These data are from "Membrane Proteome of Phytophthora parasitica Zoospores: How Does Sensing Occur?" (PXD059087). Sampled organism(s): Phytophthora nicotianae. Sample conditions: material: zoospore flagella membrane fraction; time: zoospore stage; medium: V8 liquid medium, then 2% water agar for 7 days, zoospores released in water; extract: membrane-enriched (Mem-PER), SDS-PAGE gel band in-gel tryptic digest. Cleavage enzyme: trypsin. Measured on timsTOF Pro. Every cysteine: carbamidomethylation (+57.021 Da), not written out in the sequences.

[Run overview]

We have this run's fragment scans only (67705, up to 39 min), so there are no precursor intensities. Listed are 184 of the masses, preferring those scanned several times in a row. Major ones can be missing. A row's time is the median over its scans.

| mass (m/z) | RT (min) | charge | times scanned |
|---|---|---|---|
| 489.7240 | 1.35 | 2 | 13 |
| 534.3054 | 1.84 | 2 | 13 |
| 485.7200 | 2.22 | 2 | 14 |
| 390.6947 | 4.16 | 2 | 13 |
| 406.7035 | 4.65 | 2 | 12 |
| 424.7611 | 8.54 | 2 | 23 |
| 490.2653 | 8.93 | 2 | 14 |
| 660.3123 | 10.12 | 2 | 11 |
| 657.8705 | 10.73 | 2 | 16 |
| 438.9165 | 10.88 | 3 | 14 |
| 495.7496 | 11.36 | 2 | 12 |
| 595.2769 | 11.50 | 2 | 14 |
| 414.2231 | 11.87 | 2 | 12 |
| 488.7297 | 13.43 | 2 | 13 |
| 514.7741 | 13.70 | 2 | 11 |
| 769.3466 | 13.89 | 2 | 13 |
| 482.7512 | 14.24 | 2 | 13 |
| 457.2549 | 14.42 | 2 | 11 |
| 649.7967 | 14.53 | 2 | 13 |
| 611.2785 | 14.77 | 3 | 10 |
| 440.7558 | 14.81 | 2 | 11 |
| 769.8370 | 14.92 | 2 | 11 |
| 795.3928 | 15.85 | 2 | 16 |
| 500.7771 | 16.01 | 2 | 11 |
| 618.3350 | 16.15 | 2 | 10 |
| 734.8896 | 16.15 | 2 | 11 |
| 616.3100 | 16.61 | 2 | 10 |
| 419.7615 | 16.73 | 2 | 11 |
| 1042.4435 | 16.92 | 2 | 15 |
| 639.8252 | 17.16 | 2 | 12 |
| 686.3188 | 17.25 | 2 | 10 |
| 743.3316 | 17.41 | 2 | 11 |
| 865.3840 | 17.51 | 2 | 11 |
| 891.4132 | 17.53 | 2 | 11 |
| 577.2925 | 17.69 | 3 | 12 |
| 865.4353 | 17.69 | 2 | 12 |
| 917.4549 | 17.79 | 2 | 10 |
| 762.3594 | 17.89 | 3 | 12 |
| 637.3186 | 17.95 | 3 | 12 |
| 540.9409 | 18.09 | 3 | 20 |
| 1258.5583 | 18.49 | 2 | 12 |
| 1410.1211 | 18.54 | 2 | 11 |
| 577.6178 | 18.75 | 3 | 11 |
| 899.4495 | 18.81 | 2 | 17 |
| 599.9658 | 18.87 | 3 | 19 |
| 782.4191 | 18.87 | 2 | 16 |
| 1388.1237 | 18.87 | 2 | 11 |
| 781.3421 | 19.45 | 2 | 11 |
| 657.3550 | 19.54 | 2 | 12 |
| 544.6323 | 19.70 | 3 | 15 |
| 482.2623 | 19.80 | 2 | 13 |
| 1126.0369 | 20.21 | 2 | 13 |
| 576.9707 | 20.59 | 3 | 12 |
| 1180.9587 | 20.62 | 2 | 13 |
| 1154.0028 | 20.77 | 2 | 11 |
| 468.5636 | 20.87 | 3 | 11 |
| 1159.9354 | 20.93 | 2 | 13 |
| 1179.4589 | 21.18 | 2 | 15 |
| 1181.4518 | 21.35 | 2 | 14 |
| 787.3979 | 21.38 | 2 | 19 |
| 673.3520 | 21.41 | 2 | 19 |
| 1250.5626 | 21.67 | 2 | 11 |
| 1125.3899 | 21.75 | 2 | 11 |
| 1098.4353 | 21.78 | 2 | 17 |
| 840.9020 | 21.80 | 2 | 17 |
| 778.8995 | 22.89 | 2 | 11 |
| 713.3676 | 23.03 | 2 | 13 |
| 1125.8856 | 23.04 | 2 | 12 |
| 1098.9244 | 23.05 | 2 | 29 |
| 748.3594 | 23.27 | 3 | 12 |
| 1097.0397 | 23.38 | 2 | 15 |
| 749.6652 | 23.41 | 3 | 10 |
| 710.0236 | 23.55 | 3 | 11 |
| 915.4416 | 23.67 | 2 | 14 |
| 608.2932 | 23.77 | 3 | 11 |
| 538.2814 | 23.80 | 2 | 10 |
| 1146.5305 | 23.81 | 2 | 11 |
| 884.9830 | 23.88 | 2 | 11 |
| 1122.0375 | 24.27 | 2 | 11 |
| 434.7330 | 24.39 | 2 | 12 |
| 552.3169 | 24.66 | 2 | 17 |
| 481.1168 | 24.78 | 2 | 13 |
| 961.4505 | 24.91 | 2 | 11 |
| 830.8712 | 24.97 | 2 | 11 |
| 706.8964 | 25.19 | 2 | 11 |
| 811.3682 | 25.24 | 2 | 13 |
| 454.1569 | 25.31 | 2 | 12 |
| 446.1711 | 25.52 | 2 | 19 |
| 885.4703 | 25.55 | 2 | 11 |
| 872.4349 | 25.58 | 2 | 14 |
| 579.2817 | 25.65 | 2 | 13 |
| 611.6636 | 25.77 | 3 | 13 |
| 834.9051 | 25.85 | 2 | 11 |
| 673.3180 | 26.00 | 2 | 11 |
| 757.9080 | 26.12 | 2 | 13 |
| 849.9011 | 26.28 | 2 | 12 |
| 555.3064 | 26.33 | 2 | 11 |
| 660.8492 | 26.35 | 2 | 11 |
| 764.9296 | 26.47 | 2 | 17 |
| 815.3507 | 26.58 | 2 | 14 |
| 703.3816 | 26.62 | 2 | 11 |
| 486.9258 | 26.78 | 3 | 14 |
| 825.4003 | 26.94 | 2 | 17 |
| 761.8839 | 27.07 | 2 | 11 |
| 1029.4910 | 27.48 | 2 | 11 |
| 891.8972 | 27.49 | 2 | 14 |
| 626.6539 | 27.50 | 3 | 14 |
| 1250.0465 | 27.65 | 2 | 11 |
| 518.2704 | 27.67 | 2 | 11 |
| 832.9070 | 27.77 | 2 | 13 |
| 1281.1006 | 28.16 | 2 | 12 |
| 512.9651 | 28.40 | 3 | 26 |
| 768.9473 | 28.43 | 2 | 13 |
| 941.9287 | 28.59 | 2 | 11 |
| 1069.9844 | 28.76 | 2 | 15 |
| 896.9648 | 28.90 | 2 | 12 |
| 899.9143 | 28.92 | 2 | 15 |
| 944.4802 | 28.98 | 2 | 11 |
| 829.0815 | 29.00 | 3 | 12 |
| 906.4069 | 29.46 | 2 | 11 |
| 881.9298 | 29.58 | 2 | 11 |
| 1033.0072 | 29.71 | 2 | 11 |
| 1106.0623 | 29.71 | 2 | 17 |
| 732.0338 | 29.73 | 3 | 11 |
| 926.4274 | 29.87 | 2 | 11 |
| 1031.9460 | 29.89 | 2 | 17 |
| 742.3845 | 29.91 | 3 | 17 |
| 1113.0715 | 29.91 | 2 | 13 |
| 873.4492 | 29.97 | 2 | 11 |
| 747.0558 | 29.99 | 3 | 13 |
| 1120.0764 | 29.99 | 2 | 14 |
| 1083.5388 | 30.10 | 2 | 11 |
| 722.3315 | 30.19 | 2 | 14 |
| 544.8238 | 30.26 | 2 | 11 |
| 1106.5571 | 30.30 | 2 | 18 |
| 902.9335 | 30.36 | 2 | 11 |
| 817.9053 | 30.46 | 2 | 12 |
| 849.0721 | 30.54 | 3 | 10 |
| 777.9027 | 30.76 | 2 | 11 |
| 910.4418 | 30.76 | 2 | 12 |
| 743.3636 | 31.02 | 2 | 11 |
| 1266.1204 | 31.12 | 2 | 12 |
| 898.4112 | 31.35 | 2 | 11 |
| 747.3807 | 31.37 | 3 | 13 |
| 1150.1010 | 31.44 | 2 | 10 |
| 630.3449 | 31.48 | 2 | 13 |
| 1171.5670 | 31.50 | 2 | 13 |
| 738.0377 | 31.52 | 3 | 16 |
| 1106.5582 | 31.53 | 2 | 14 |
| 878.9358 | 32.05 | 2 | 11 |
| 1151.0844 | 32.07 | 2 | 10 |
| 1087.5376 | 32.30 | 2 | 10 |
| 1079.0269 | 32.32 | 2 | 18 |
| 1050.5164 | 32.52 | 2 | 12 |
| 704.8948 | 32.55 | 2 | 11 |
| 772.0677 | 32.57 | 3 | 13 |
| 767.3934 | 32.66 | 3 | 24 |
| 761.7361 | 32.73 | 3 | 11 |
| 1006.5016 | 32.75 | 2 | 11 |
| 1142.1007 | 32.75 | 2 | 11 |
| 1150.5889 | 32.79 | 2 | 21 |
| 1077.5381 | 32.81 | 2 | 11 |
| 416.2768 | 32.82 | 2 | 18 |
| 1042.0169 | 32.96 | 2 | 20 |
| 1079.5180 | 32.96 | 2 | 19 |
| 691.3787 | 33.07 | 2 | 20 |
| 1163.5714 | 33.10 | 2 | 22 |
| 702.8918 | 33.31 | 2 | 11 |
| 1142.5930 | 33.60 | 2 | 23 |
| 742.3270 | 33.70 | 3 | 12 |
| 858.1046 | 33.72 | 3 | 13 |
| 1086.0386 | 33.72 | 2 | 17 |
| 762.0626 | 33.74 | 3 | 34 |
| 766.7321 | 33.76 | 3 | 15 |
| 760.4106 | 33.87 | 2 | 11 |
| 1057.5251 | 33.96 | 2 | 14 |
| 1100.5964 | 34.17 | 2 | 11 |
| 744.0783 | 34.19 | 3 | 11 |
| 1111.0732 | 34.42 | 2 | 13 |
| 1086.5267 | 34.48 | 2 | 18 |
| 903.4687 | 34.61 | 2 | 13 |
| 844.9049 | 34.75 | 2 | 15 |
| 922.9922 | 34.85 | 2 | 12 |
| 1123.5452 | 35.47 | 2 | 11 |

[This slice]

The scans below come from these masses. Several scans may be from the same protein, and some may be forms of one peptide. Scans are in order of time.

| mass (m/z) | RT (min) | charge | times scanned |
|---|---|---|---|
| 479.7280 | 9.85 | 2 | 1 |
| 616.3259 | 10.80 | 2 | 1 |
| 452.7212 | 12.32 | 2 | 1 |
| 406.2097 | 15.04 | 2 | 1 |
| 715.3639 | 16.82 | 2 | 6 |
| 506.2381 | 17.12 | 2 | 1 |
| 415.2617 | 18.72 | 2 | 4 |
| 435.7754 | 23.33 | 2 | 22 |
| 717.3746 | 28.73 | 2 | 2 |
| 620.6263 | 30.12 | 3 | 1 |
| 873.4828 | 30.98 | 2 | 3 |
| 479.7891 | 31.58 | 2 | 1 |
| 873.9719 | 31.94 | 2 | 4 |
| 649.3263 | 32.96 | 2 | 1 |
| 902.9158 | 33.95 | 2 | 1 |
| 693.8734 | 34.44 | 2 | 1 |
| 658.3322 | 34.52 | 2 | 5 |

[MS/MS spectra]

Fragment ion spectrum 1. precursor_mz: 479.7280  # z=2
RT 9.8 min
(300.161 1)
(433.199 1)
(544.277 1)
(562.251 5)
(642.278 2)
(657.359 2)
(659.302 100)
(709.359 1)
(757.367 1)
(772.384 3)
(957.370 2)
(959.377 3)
Assignments: y3 (433.20), y4 (562.25), y5 (659.30), y6 (772.38), b3 (300.16), y5-NH3 (642.28)
Interpretation: DAIPEEER
Confidence: 0.99
Source protein: Proline iminopeptidase (AM587_10017579, A0A0W8D6D6)

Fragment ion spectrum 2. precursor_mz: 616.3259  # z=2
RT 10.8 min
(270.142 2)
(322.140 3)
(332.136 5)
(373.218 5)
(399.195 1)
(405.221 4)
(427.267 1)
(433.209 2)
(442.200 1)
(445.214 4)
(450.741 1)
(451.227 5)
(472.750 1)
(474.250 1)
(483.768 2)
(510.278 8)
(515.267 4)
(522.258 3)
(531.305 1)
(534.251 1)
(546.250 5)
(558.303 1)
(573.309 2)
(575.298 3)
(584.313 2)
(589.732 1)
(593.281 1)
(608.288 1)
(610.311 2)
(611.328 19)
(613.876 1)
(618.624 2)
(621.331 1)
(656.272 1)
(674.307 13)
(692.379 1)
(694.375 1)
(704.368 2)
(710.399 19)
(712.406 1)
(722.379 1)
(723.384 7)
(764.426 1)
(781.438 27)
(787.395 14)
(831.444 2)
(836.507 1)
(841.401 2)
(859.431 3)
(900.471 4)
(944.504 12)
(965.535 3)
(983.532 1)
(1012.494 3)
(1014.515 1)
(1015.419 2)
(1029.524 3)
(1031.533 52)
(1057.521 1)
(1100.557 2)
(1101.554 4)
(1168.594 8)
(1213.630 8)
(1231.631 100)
Assignments: y3 (373.22), y4 (510.28), y5 (611.33), y6 (710.40), y7 (781.44), y8 (944.50), y8^2+ (472.75), y9 (1031.53), b4 (451.23), b5 (522.26), b6 (621.33), b7 (722.38), b8 (859.43), b10 (1057.52), y6-H2O (692.38), y9-NH3 (1014.52), b3-H2O (270.14), b4-H2O (433.21), b7-H2O (704.37), a8 (831.44), SYA internal (322.14)
Interpretation: SISYAVTHPTR
Confidence: 0.99
Source protein: Proline iminopeptidase (AM587_10017579, A0A0W8D6D6)

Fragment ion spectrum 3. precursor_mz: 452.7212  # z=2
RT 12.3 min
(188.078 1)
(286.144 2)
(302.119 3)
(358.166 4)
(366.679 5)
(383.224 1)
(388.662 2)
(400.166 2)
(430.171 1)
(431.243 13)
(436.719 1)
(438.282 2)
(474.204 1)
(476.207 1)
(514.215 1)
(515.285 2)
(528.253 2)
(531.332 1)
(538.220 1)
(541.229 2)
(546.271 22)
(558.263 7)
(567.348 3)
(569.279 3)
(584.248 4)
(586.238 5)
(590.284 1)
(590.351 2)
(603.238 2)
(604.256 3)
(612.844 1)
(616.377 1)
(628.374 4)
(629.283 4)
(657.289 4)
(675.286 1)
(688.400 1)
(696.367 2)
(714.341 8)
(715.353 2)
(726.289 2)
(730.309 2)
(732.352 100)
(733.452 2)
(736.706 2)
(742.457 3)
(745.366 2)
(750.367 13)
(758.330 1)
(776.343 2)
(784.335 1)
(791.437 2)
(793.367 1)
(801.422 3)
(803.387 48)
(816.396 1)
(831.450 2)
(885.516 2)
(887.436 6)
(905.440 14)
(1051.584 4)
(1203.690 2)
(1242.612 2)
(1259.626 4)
Assignments: y3 (431.24), y4 (546.27), y5 (732.35), y5^2+ (366.68), y6 (803.39), b4 (474.20), b6 (758.33), y5-H2O (714.34), y5-NH3^2+ (358.17), DFH internal (400.17)
Interpretation: TAWDFHK
Confidence: 0.99
Source protein: Proline iminopeptidase (AM587_10017579, A0A0W8D6D6)

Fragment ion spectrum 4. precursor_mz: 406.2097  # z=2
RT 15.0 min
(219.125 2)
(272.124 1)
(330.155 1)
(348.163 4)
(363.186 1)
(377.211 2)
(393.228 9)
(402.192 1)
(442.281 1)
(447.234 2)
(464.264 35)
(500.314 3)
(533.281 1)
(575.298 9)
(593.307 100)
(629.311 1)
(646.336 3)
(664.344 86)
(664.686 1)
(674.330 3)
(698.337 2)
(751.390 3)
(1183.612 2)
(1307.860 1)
Assignments: y3 (393.23), y4 (464.26), y5 (593.31), y6 (664.34), y4-NH3 (447.23), y5-H2O (575.30), y6-H2O (646.34), AEA internal (272.12)
Interpretation: FAEAFAR
Confidence: 0.98
Source protein: Proline iminopeptidase (AM587_10017579, A0A0W8D6D6)

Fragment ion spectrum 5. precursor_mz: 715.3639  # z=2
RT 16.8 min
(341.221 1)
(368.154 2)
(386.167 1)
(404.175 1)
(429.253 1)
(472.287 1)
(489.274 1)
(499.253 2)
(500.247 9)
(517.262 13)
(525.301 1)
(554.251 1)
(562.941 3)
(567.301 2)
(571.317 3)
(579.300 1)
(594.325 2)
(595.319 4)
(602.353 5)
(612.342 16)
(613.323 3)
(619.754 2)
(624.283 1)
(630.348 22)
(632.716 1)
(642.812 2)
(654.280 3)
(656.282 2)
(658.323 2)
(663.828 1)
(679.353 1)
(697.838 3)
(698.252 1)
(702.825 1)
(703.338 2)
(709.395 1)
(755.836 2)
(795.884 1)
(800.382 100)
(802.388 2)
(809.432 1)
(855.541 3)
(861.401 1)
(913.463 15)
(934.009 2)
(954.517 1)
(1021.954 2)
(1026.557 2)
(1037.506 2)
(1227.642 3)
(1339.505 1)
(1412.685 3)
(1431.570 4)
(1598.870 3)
Assignments: y7 (703.34), y8 (800.38), y9 (913.46), y10 (1026.56), y12 (1227.64), b4 (404.18), b5 (517.26), b6 (630.35), b4-H2O (386.17), b5-H2O (499.25), b6-H2O (612.34), b6-NH3 (613.32), b7-H2O (709.40), a6 (602.35), NLI internal (341.22)
Interpretation: TTSNLIPPSDAADK
Confidence: 0.90
Source protein: Proline iminopeptidase (AM587_10017579, A0A0W8D6D6)

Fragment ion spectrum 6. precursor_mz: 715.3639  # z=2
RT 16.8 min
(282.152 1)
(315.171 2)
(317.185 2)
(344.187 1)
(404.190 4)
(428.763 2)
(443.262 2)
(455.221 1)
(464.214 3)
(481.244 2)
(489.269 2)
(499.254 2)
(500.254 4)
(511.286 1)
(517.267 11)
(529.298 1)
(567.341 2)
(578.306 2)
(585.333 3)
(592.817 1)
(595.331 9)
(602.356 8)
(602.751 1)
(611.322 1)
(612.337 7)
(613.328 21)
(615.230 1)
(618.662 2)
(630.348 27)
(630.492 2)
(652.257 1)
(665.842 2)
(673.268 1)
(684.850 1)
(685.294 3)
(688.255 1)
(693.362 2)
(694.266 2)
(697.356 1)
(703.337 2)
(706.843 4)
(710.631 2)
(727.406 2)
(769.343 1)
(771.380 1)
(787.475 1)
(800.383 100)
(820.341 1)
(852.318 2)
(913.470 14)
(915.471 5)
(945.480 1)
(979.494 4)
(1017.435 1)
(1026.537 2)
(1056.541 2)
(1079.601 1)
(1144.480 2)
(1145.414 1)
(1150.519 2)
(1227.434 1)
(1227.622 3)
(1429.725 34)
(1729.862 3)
Same precursor as scan 5 and at about the same time. The peaks in common include scan 5's b5, b6, y7, y8, y9, y10 and y12.
Assignments: y7 (703.34), y8 (800.38), y9 (913.47), y10 (1026.54), y12 (1227.62), b5 (517.27), b6 (630.35), b7 (727.41), y3-H2O (315.17), b5-H2O (499.25), b6-H2O (612.34), b6-NH3 (613.33), a5 (489.27), a6 (602.36), precursor-NH3^2+ (706.84), precursor (1429.73)
Interpretation: TTSNLIPPSDAADK
Confidence: 0.90
Source protein: Proline iminopeptidase (AM587_10017579, A0A0W8D6D6)

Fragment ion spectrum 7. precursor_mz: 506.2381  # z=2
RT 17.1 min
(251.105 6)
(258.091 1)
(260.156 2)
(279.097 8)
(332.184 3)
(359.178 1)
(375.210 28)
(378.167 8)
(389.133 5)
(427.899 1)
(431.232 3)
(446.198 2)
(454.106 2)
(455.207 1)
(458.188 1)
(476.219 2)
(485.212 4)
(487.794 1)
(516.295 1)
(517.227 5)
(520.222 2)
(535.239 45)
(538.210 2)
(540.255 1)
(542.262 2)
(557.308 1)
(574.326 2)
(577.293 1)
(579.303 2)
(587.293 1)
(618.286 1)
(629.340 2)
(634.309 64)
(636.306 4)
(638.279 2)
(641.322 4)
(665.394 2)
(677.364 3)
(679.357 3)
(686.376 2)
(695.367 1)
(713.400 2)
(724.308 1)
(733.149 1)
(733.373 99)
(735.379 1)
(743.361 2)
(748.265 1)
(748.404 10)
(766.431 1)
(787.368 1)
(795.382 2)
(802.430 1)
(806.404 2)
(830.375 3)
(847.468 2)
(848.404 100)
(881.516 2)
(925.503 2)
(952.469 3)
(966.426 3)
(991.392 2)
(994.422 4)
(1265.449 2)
Assignments: y3 (375.21), y4 (535.24), y5 (634.31), y6 (733.37), y7 (848.40), b2 (279.10), b3 (378.17), y4-H2O (517.23), a2 (251.11), CP internal (258.09), VVC internal (359.18), CPM internal (389.13)
Interpretation: YDVVCPMK
Confidence: 0.99
Source protein: Proline iminopeptidase (AM587_10017579, A0A0W8D6D6)

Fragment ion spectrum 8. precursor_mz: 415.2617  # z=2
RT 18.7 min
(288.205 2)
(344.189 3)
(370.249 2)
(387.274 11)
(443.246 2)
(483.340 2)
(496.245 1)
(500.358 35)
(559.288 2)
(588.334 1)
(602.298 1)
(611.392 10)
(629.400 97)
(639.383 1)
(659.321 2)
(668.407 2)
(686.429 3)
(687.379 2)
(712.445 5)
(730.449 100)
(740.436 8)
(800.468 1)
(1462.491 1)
Assignments: y2 (288.21), y3 (387.27), y4 (500.36), y5 (629.40), y6 (730.45), b4 (443.25), y3-NH3 (370.25), y5-H2O (611.39), y6-H2O (712.45)
Interpretation: VTELVLR
Confidence: 0.99
Source protein: Proline iminopeptidase (AM587_10017579, A0A0W8D6D6)

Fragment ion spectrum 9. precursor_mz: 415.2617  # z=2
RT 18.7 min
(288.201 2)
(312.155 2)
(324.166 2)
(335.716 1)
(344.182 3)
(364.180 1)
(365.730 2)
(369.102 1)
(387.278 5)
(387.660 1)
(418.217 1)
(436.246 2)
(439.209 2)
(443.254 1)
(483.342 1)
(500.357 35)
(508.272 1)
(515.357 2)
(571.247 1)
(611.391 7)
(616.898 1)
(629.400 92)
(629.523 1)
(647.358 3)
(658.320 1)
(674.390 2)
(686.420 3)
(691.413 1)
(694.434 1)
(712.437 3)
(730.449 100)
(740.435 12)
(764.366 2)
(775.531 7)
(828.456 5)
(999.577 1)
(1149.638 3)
Same precursor as scan 8 and at about the same time. Shared peaks include that scan's b4, y2, y3, y4, y5 and y6.
Assignments: y2 (288.20), y3 (387.28), y4 (500.36), y5 (629.40), y6 (730.45), y6^2+ (365.73), b4 (443.25), y5-H2O (611.39), y6-H2O (712.44), b3-H2O (312.16), TEL internal (344.18)
Interpretation: VTELVLR
Confidence: 0.99
Source protein: Proline iminopeptidase (AM587_10017579, A0A0W8D6D6)

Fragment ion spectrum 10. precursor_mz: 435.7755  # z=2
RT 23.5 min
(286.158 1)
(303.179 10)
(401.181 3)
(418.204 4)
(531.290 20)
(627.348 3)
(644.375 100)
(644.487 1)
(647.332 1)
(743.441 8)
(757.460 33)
Assignments: y2 (303.18), y3 (418.20), y4 (531.29), y5 (644.38), y6 (757.46), y3-NH3 (401.18), y5-NH3 (627.35)
Interpretation: IILLDQR
Confidence: 0.99
Source protein: Proline iminopeptidase (AM587_10017579, A0A0W8D6D6)

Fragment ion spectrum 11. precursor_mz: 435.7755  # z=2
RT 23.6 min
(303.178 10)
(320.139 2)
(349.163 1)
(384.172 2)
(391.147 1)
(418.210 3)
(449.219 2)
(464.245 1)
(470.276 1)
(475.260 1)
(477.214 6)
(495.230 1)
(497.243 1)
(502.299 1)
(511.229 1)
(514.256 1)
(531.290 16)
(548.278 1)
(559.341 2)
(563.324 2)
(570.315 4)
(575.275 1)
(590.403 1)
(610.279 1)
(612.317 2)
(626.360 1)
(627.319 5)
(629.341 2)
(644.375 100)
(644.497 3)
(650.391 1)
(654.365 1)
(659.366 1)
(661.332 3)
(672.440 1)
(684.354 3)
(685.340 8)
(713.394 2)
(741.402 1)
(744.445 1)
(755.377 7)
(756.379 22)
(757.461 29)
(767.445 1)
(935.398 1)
The same precursor as scan 10 and at about the same time. Shared peaks include scan 10's y2, y3, y4, y5 and y6.
Assignments: y2 (303.18), y3 (418.21), y4 (531.29), y5 (644.38), y6 (757.46), y5-H2O (626.36)
Interpretation: IILLDQR
Confidence: 0.98
Source protein: Proline iminopeptidase (AM587_10017579, A0A0W8D6D6)

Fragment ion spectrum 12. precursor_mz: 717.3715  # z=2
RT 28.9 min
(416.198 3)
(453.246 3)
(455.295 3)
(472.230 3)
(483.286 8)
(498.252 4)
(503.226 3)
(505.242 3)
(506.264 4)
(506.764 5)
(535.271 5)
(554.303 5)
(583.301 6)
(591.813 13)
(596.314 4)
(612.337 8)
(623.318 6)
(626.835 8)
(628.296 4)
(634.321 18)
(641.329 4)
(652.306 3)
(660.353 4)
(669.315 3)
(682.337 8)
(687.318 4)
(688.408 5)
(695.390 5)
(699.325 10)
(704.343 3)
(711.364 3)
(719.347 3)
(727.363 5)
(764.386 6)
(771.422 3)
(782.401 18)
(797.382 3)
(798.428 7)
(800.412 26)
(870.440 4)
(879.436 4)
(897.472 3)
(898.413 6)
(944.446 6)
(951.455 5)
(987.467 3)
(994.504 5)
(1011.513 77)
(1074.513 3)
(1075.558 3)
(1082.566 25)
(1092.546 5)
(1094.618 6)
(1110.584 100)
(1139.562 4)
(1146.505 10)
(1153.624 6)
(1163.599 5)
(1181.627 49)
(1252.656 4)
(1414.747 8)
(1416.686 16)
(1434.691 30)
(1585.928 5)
Assignments: y6 (634.32), y9 (951.46), b6 (612.34), b8 (800.41), b9 (897.47), b10 (1011.51), b11 (1110.58), b12 (1181.63), b13 (1252.66), b7-NH3 (682.34), b8-H2O (782.40), b12-H2O (1163.60), a12 (1153.62), PNVAA internal (453.25)
Interpretation: LVGNVESTPNVAAY
Confidence: 0.99
Source protein: Hematopoietic prostaglandin D synthase (AM587_10017141, A0A0W8BY62)

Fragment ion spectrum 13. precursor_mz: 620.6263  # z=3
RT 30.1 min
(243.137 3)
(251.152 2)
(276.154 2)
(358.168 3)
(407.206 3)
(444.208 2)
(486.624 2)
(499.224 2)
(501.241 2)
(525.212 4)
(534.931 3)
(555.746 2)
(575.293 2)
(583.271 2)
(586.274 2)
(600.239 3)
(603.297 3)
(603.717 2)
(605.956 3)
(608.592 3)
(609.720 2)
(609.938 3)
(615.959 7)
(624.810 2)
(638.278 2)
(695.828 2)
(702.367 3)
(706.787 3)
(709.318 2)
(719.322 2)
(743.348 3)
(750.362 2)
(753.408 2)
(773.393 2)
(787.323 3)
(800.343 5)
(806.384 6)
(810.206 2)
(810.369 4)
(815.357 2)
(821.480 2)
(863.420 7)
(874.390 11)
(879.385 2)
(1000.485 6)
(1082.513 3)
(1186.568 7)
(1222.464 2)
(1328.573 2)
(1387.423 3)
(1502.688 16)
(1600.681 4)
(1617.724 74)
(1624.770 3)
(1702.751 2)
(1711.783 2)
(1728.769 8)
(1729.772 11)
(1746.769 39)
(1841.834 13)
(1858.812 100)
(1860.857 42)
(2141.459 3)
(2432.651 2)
Assignments: y2 (276.15), y7 (863.42), y8 (1000.49), y9 (1186.57), y12 (1502.69), y13 (1617.72), y14 (1746.77), b2 (243.14), b3 (358.17), b8^2+ (499.22), y12-NH3^2+ (743.35), y13-NH3 (1600.68), y14-H2O (1728.77), y14-NH3 (1729.77)
Interpretation: LEDNTTWHLVEDMEK
Confidence: 0.98
Source protein: Proline iminopeptidase (AM587_10017579, A0A0W8D6D6)

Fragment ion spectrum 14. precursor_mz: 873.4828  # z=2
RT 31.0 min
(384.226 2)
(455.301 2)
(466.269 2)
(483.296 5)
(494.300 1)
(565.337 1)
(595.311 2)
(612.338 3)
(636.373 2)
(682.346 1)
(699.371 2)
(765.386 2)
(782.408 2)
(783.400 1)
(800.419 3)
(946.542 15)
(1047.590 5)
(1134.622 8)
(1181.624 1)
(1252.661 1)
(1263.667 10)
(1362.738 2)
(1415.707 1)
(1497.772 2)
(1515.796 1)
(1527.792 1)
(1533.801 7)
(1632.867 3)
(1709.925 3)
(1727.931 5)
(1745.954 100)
Compared with scan 12, the neutral mass is about 312.22 Da heavier. Shared peaks include scan 12's b6, b8, b12 and b13. Moved by the same mass: that scan's y6 to 946.54 (y9 here), y9 to 1263.67 (y12 here).
Assignments: y4 (494.30), y5 (565.34), y6 (636.37), y9 (946.54), y10 (1047.59), y11 (1134.62), y12 (1263.67), y13 (1362.74), y15 (1533.80), y16 (1632.87), b4 (384.23), b5 (483.30), b6 (612.34), b7 (699.37), b8 (800.42), b12 (1181.62), b13 (1252.66), y15-H2O (1515.80), b5-NH3 (466.27), b6-NH3 (595.31), b7-NH3 (682.35), b8-H2O (782.41), b8-NH3 (783.40), a5 (455.30), precursor (1745.95)
Interpretation: LVGNVESTPNVAAYLAK
Confidence: 0.99
Source protein: Hematopoietic prostaglandin D synthase (AM587_10017141, A0A0W8BY62)

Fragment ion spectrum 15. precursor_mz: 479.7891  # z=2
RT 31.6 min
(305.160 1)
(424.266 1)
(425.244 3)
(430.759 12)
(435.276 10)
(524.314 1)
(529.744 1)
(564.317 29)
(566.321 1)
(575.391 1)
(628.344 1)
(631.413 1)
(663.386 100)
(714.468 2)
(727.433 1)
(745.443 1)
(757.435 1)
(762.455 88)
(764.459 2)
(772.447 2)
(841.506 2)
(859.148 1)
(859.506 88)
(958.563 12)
Assignments: y3 (435.28), y4 (564.32), y5 (663.39), y6 (762.46), y7 (859.51), b5 (524.31), y2-NH3 (305.16), y7-H2O (841.51), PVVE internal (425.24)
Interpretation: VPVVELFR
Confidence: 0.99
Source protein: DnaJ subfamily C member 13 (AM587_10012334, A0A0W8DTD0)

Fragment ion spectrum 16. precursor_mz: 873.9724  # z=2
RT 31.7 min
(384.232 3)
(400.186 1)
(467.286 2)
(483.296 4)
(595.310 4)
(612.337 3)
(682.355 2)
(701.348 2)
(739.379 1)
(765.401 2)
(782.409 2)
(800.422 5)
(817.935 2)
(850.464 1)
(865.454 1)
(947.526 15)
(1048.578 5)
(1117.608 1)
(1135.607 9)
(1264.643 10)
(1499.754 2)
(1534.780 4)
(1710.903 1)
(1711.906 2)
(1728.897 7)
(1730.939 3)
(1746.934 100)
Against scan 14, the neutral mass is about 0.98 Da heavier. Recurring here: scan 14's b5, b6 and b8. Moved by the same mass: that scan's y9 to 947.53, y10 to 1048.58, y11 to 1135.61, y12 to 1264.64, y15 to 1534.78.
Assignments: y8 (850.46), y9 (947.53), y10 (1048.58), y11 (1135.61), y12 (1264.64), y13^2+ (682.36), y14^2+ (739.38), y15 (1534.78), b5 (483.30), b6 (612.34), b8 (800.42), y11-H2O (1117.61), b6-NH3 (595.31), b8-H2O (782.41), precursor-NH3^2+ (865.45), precursor (1746.93), GNVE internal (400.19)
Interpretation: LVGNVESTPN(+0.98)VAAYLAK
Confidence: 0.90
Source protein: Hematopoietic prostaglandin D synthase (AM587_10017141, A0A0W8BY62)

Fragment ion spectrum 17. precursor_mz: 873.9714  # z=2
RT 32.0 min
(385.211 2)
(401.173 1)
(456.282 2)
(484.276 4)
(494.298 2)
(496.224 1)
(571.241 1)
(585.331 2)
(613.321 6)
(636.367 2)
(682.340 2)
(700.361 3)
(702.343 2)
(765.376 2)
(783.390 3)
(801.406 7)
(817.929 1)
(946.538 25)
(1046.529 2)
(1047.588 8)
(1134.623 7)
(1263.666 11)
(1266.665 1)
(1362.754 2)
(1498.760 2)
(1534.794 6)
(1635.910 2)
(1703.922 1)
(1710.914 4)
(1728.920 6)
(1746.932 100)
Against scan 14, this peptide measures about 0.98 Da heavier. Shared peaks include scan 14's y4, y6, y9, y10, y11, y12 and y13. Moved by the same mass: that scan's b4 to 385.21, b5 to 484.28, b6 to 613.32, b7 to 700.36, b8 to 801.41.
Assignments: y4 (494.30), y6 (636.37), y9 (946.54), y10 (1047.59), y11 (1134.62), y12 (1263.67), y13 (1362.75), y15 (1534.79), b4 (385.21), b5 (484.28), b6 (613.32), b7 (700.36), b8 (801.41), b7-H2O (682.34), b8-H2O (783.39), a5 (456.28), a6 (585.33), precursor (1746.93)
Interpretation: LVGN(+0.98)VESTPNVAAYLAK
Confidence: 0.95
Source protein: Hematopoietic prostaglandin D synthase (AM587_10017141, A0A0W8BY62)

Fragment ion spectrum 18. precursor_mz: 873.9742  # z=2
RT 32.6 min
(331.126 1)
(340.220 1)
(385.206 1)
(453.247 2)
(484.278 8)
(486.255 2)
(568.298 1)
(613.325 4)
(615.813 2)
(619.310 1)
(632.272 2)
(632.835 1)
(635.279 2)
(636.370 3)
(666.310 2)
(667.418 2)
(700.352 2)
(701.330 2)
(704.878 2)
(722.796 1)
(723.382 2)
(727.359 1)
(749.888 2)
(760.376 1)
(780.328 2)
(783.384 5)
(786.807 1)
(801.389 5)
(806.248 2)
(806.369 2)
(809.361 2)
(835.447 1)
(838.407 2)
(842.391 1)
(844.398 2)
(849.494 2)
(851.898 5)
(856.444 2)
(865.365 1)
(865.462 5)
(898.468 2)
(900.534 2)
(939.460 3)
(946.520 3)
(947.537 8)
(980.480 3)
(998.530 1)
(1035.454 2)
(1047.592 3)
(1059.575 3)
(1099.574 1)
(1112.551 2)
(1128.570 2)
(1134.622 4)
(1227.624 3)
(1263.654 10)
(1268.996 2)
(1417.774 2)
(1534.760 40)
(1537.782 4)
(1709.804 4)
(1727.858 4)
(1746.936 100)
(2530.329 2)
Same precursor as scan 17. The peaks in common include scan 17's b6, b7, b8, y6, y9, y10, y11 and y12.
Assignments: y6 (636.37), y8 (849.49), y9 (946.52), y10 (1047.59), y11 (1134.62), y12 (1263.65), y15 (1534.76), b4 (385.21), b5 (484.28), b6 (613.33), b7 (700.35), b8 (801.39), b9 (898.47), b8-H2O (783.38), precursor-NH3^2+ (865.46), precursor (1746.94), PNVAA internal (453.25)
Interpretation: LVGN(+0.98)VESTPNVAAYLAK
Confidence: 0.98
Source protein: Hematopoietic prostaglandin D synthase (AM587_10017141, A0A0W8BY62)

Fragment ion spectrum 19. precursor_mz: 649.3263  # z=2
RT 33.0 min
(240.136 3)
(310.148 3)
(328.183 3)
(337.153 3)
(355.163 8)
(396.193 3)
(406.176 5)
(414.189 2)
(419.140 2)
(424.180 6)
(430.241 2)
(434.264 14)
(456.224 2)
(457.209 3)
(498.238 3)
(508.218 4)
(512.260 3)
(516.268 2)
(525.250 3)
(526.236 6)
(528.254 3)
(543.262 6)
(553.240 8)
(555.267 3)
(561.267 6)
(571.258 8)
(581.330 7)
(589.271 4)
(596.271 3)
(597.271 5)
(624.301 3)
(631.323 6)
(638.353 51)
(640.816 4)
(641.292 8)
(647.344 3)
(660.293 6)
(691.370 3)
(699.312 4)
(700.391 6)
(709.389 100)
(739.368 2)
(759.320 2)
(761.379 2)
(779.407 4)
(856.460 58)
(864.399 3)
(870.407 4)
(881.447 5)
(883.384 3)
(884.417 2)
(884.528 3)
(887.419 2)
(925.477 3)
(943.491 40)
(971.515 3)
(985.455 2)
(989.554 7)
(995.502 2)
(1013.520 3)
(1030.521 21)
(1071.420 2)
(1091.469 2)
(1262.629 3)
Assignments: y4 (434.26), y5 (581.33), y6 (638.35), y7 (709.39), y8 (856.46), y9 (943.49), y10 (1030.52), b4 (355.16), b6 (589.27), b7 (660.29), b9 (864.40), y7-H2O (691.37), y9-H2O (925.48), b4-H2O (337.15), b5-H2O (424.18), b6-H2O (571.26), b8-H2O (699.31), a3 (240.14), a6 (561.27), precursor-NH3^2+ (640.82)
Interpretation: N(-17.03)GLSSFAGFSLSK
Confidence: 0.70
Source protein: Hematopoietic prostaglandin D synthase (AM587_10017141, A0A0W8BY62), if the peptide is right

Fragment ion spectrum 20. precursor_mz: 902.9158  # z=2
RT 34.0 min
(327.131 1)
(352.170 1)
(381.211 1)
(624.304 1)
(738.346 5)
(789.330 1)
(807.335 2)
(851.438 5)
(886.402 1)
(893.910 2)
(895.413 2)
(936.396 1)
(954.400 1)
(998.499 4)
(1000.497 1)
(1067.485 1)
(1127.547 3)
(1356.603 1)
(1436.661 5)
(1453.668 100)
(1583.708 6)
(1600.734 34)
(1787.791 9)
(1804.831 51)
Assignments: y3 (381.21), y5 (624.30), y6 (738.35), y7 (851.44), y8 (998.50), y9 (1127.55), y11 (1356.60), y12 (1453.67), y13 (1600.73), b3 (352.17), b7 (807.34), b8 (954.40), b9 (1067.49), y12-NH3 (1436.66), y13-NH3 (1583.71), b7-H2O (789.33), b8-H2O (936.40), precursor-H2O^2+ (893.91), precursor (1804.83), PND internal (327.13)
Interpretation: GFFPNDEFLNENAYK
Confidence: 0.99
Source protein: Proline iminopeptidase (AM587_10017579, A0A0W8D6D6)

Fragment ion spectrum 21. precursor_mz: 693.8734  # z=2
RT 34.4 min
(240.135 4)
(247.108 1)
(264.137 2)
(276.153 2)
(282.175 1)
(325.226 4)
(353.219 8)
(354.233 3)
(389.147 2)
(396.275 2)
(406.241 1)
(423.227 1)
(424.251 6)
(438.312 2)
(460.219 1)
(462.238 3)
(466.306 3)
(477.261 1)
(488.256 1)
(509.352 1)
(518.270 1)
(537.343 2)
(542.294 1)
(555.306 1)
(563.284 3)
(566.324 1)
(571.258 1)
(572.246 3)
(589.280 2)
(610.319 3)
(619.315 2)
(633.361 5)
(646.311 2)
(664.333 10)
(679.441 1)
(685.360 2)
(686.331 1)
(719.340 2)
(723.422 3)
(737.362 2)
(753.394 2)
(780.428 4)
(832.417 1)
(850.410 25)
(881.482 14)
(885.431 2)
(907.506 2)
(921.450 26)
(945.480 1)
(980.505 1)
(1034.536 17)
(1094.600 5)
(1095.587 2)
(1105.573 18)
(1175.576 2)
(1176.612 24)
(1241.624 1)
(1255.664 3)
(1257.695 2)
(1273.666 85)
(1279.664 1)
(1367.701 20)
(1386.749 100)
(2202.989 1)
Assignments: y2 (276.15), y3 (462.24), y4 (563.28), y5 (664.33), y6 (850.41), y7 (921.45), y8 (1034.54), y9 (1105.57), y10 (1176.61), y11 (1273.67), b4 (353.22), b5 (466.31), b6 (537.34), b7 (723.42), y11-H2O (1255.66), b9-H2O (907.51), a4 (325.23), a5 (438.31), precursor-NH3^2+ (685.36), precursor (1386.75), PAA internal (240.14), AWTT internal (460.22)
Interpretation: IPAALAWTTWEK
Confidence: 0.99
Source protein: Proline iminopeptidase (AM587_10017579, A0A0W8D6D6)
Further peaks fit a co-eluting peptide: QYNVTFPLFEK (2+), giving y3 (423.23), y5 (633.36), y6 (780.43), y7 (881.48), y9 (1094.60)

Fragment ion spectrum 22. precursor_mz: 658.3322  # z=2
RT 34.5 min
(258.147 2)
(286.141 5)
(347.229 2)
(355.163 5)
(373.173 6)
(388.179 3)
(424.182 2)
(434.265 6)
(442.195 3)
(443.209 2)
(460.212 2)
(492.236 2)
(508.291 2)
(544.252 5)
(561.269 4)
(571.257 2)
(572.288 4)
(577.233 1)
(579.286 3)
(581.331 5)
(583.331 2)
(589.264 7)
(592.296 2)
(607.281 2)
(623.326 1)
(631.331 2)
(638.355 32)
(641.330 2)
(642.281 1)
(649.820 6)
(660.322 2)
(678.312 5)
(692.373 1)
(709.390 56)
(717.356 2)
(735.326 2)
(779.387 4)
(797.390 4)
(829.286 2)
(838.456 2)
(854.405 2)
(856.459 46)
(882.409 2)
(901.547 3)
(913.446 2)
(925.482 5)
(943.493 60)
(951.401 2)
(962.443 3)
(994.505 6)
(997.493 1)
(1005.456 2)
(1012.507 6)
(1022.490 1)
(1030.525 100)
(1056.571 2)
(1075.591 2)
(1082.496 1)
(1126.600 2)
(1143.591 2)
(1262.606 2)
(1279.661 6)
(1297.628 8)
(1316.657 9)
Assignments: y3 (347.23), y4 (434.27), y5 (581.33), y6 (638.36), y7 (709.39), y8 (856.46), y9 (943.49), y10 (1030.53), y11 (1143.59), b3 (286.14), b4 (373.17), b5 (460.21), b6 (607.28), b7 (678.31), b8 (735.33), b9 (882.41), y7-NH3 (692.37), y8-H2O (838.46), y9-H2O (925.48), y10-H2O (1012.51), y11-NH3 (1126.60), y12-NH3^2+ (592.30), b4-H2O (355.16), b5-H2O (442.20), b6-H2O (589.26), a3 (258.15), a9 (854.41), precursor-NH3^2+ (649.82)
Interpretation: N(+0.98)GLSSFAGFSLSK
Confidence: 0.98
Source protein: Hematopoietic prostaglandin D synthase (AM587_10017141, A0A0W8BY62)

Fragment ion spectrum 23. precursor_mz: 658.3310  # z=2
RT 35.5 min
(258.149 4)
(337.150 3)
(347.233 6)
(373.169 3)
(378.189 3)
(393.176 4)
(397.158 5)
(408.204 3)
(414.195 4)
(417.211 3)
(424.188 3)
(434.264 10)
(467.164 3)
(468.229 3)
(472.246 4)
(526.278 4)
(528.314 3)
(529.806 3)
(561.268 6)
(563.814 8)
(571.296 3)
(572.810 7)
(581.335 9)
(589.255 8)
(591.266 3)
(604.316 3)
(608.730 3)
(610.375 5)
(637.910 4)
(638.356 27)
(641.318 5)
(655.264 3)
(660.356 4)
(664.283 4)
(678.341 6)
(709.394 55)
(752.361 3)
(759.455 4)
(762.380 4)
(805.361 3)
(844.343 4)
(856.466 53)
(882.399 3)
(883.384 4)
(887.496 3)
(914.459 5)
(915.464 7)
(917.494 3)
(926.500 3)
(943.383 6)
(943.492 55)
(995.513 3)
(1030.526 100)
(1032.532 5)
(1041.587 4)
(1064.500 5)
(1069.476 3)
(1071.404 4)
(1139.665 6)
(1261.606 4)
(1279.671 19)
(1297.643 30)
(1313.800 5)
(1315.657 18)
Same precursor as scan 22. Shared peaks include that scan's y3, y4, y5, y6, y7, y8, y9 and y10.
Assignments: y3 (347.23), y4 (434.26), y5 (581.34), y6 (638.36), y7 (709.39), y8 (856.47), y9 (943.49), y9^2+ (472.25), y10 (1030.53), b4 (373.17), b9 (882.40), b6-H2O (589.26), b11-H2O (1064.50), a3 (258.15), precursor (1315.66)
Interpretation: N(+0.98)GLSSFAGFSLSK
Confidence: 0.95
Source protein: Hematopoietic prostaglandin D synthase (AM587_10017141, A0A0W8BY62)

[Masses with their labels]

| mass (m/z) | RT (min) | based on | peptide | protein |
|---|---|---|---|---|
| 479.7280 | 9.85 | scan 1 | DAIPEEER | Proline iminopeptidase (A0A0W8D6D6) |
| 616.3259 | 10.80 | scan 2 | SISYAVTHPTR | Proline iminopeptidase (A0A0W8D6D6) |
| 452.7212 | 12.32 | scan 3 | TAWDFHK | Proline iminopeptidase (A0A0W8D6D6) |
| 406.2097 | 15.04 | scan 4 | FAEAFAR | Proline iminopeptidase (A0A0W8D6D6) |
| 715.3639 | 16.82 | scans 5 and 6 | TTSNLIPPSDAADK | Proline iminopeptidase (A0A0W8D6D6) |
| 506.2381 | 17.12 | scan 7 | YDVVCPMK | Proline iminopeptidase (A0A0W8D6D6) |
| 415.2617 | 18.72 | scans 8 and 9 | VTELVLR | Proline iminopeptidase (A0A0W8D6D6) |
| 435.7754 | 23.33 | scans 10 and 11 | IILLDQR | Proline iminopeptidase (A0A0W8D6D6) |
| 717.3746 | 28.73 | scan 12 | LVGNVESTPNVAAY | Hematopoietic prostaglandin D synthase (A0A0W8BY62) |
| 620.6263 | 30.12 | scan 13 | LEDNTTWHLVEDMEK | Proline iminopeptidase (A0A0W8D6D6) |
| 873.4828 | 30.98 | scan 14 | LVGNVESTPNVAAYLAK | Hematopoietic prostaglandin D synthase (A0A0W8BY62) |
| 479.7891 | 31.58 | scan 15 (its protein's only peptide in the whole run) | VPVVELFR | DnaJ subfamily C member 13 (A0A0W8DTD0) (rests on one peptide) |
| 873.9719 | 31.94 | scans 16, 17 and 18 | LVGN(+0.98)VESTPNVAAYLAK | Hematopoietic prostaglandin D synthase (A0A0W8BY62) |
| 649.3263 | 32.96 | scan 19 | N(-17.03)GLSSFAGFSLSK (uncertain) | Hematopoietic prostaglandin D synthase (A0A0W8BY62), if the peptide is right |
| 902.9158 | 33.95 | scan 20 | GFFPNDEFLNENAYK | Proline iminopeptidase (A0A0W8D6D6) |
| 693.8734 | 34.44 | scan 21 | IPAALAWTTWEK | Proline iminopeptidase (A0A0W8D6D6) |
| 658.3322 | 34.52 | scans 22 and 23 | N(+0.98)GLSSFAGFSLSK | Hematopoietic prostaglandin D synthase (A0A0W8BY62) |

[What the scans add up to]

- Scans 1, 2, 3, 4, 5, 6, 7, 8, 9, 10, 11, 13, 20 and 21: 11 peptides of Proline iminopeptidase (AM587_10017579, A0A0W8D6D6). These scans cover residues 629-635, 646-660, 682-699, 730-737, 757-782, 789-795, 805-819 and 832-846 of its 882 residues.
- Scans 12, 14, 16, 17, 18, 22 and 23: 3 peptides of Hematopoietic prostaglandin D synthase (AM587_10017141, A0A0W8BY62). These scans cover residues 201-213 and 220-236 of its 239 residues. Scan 19 may belong here too.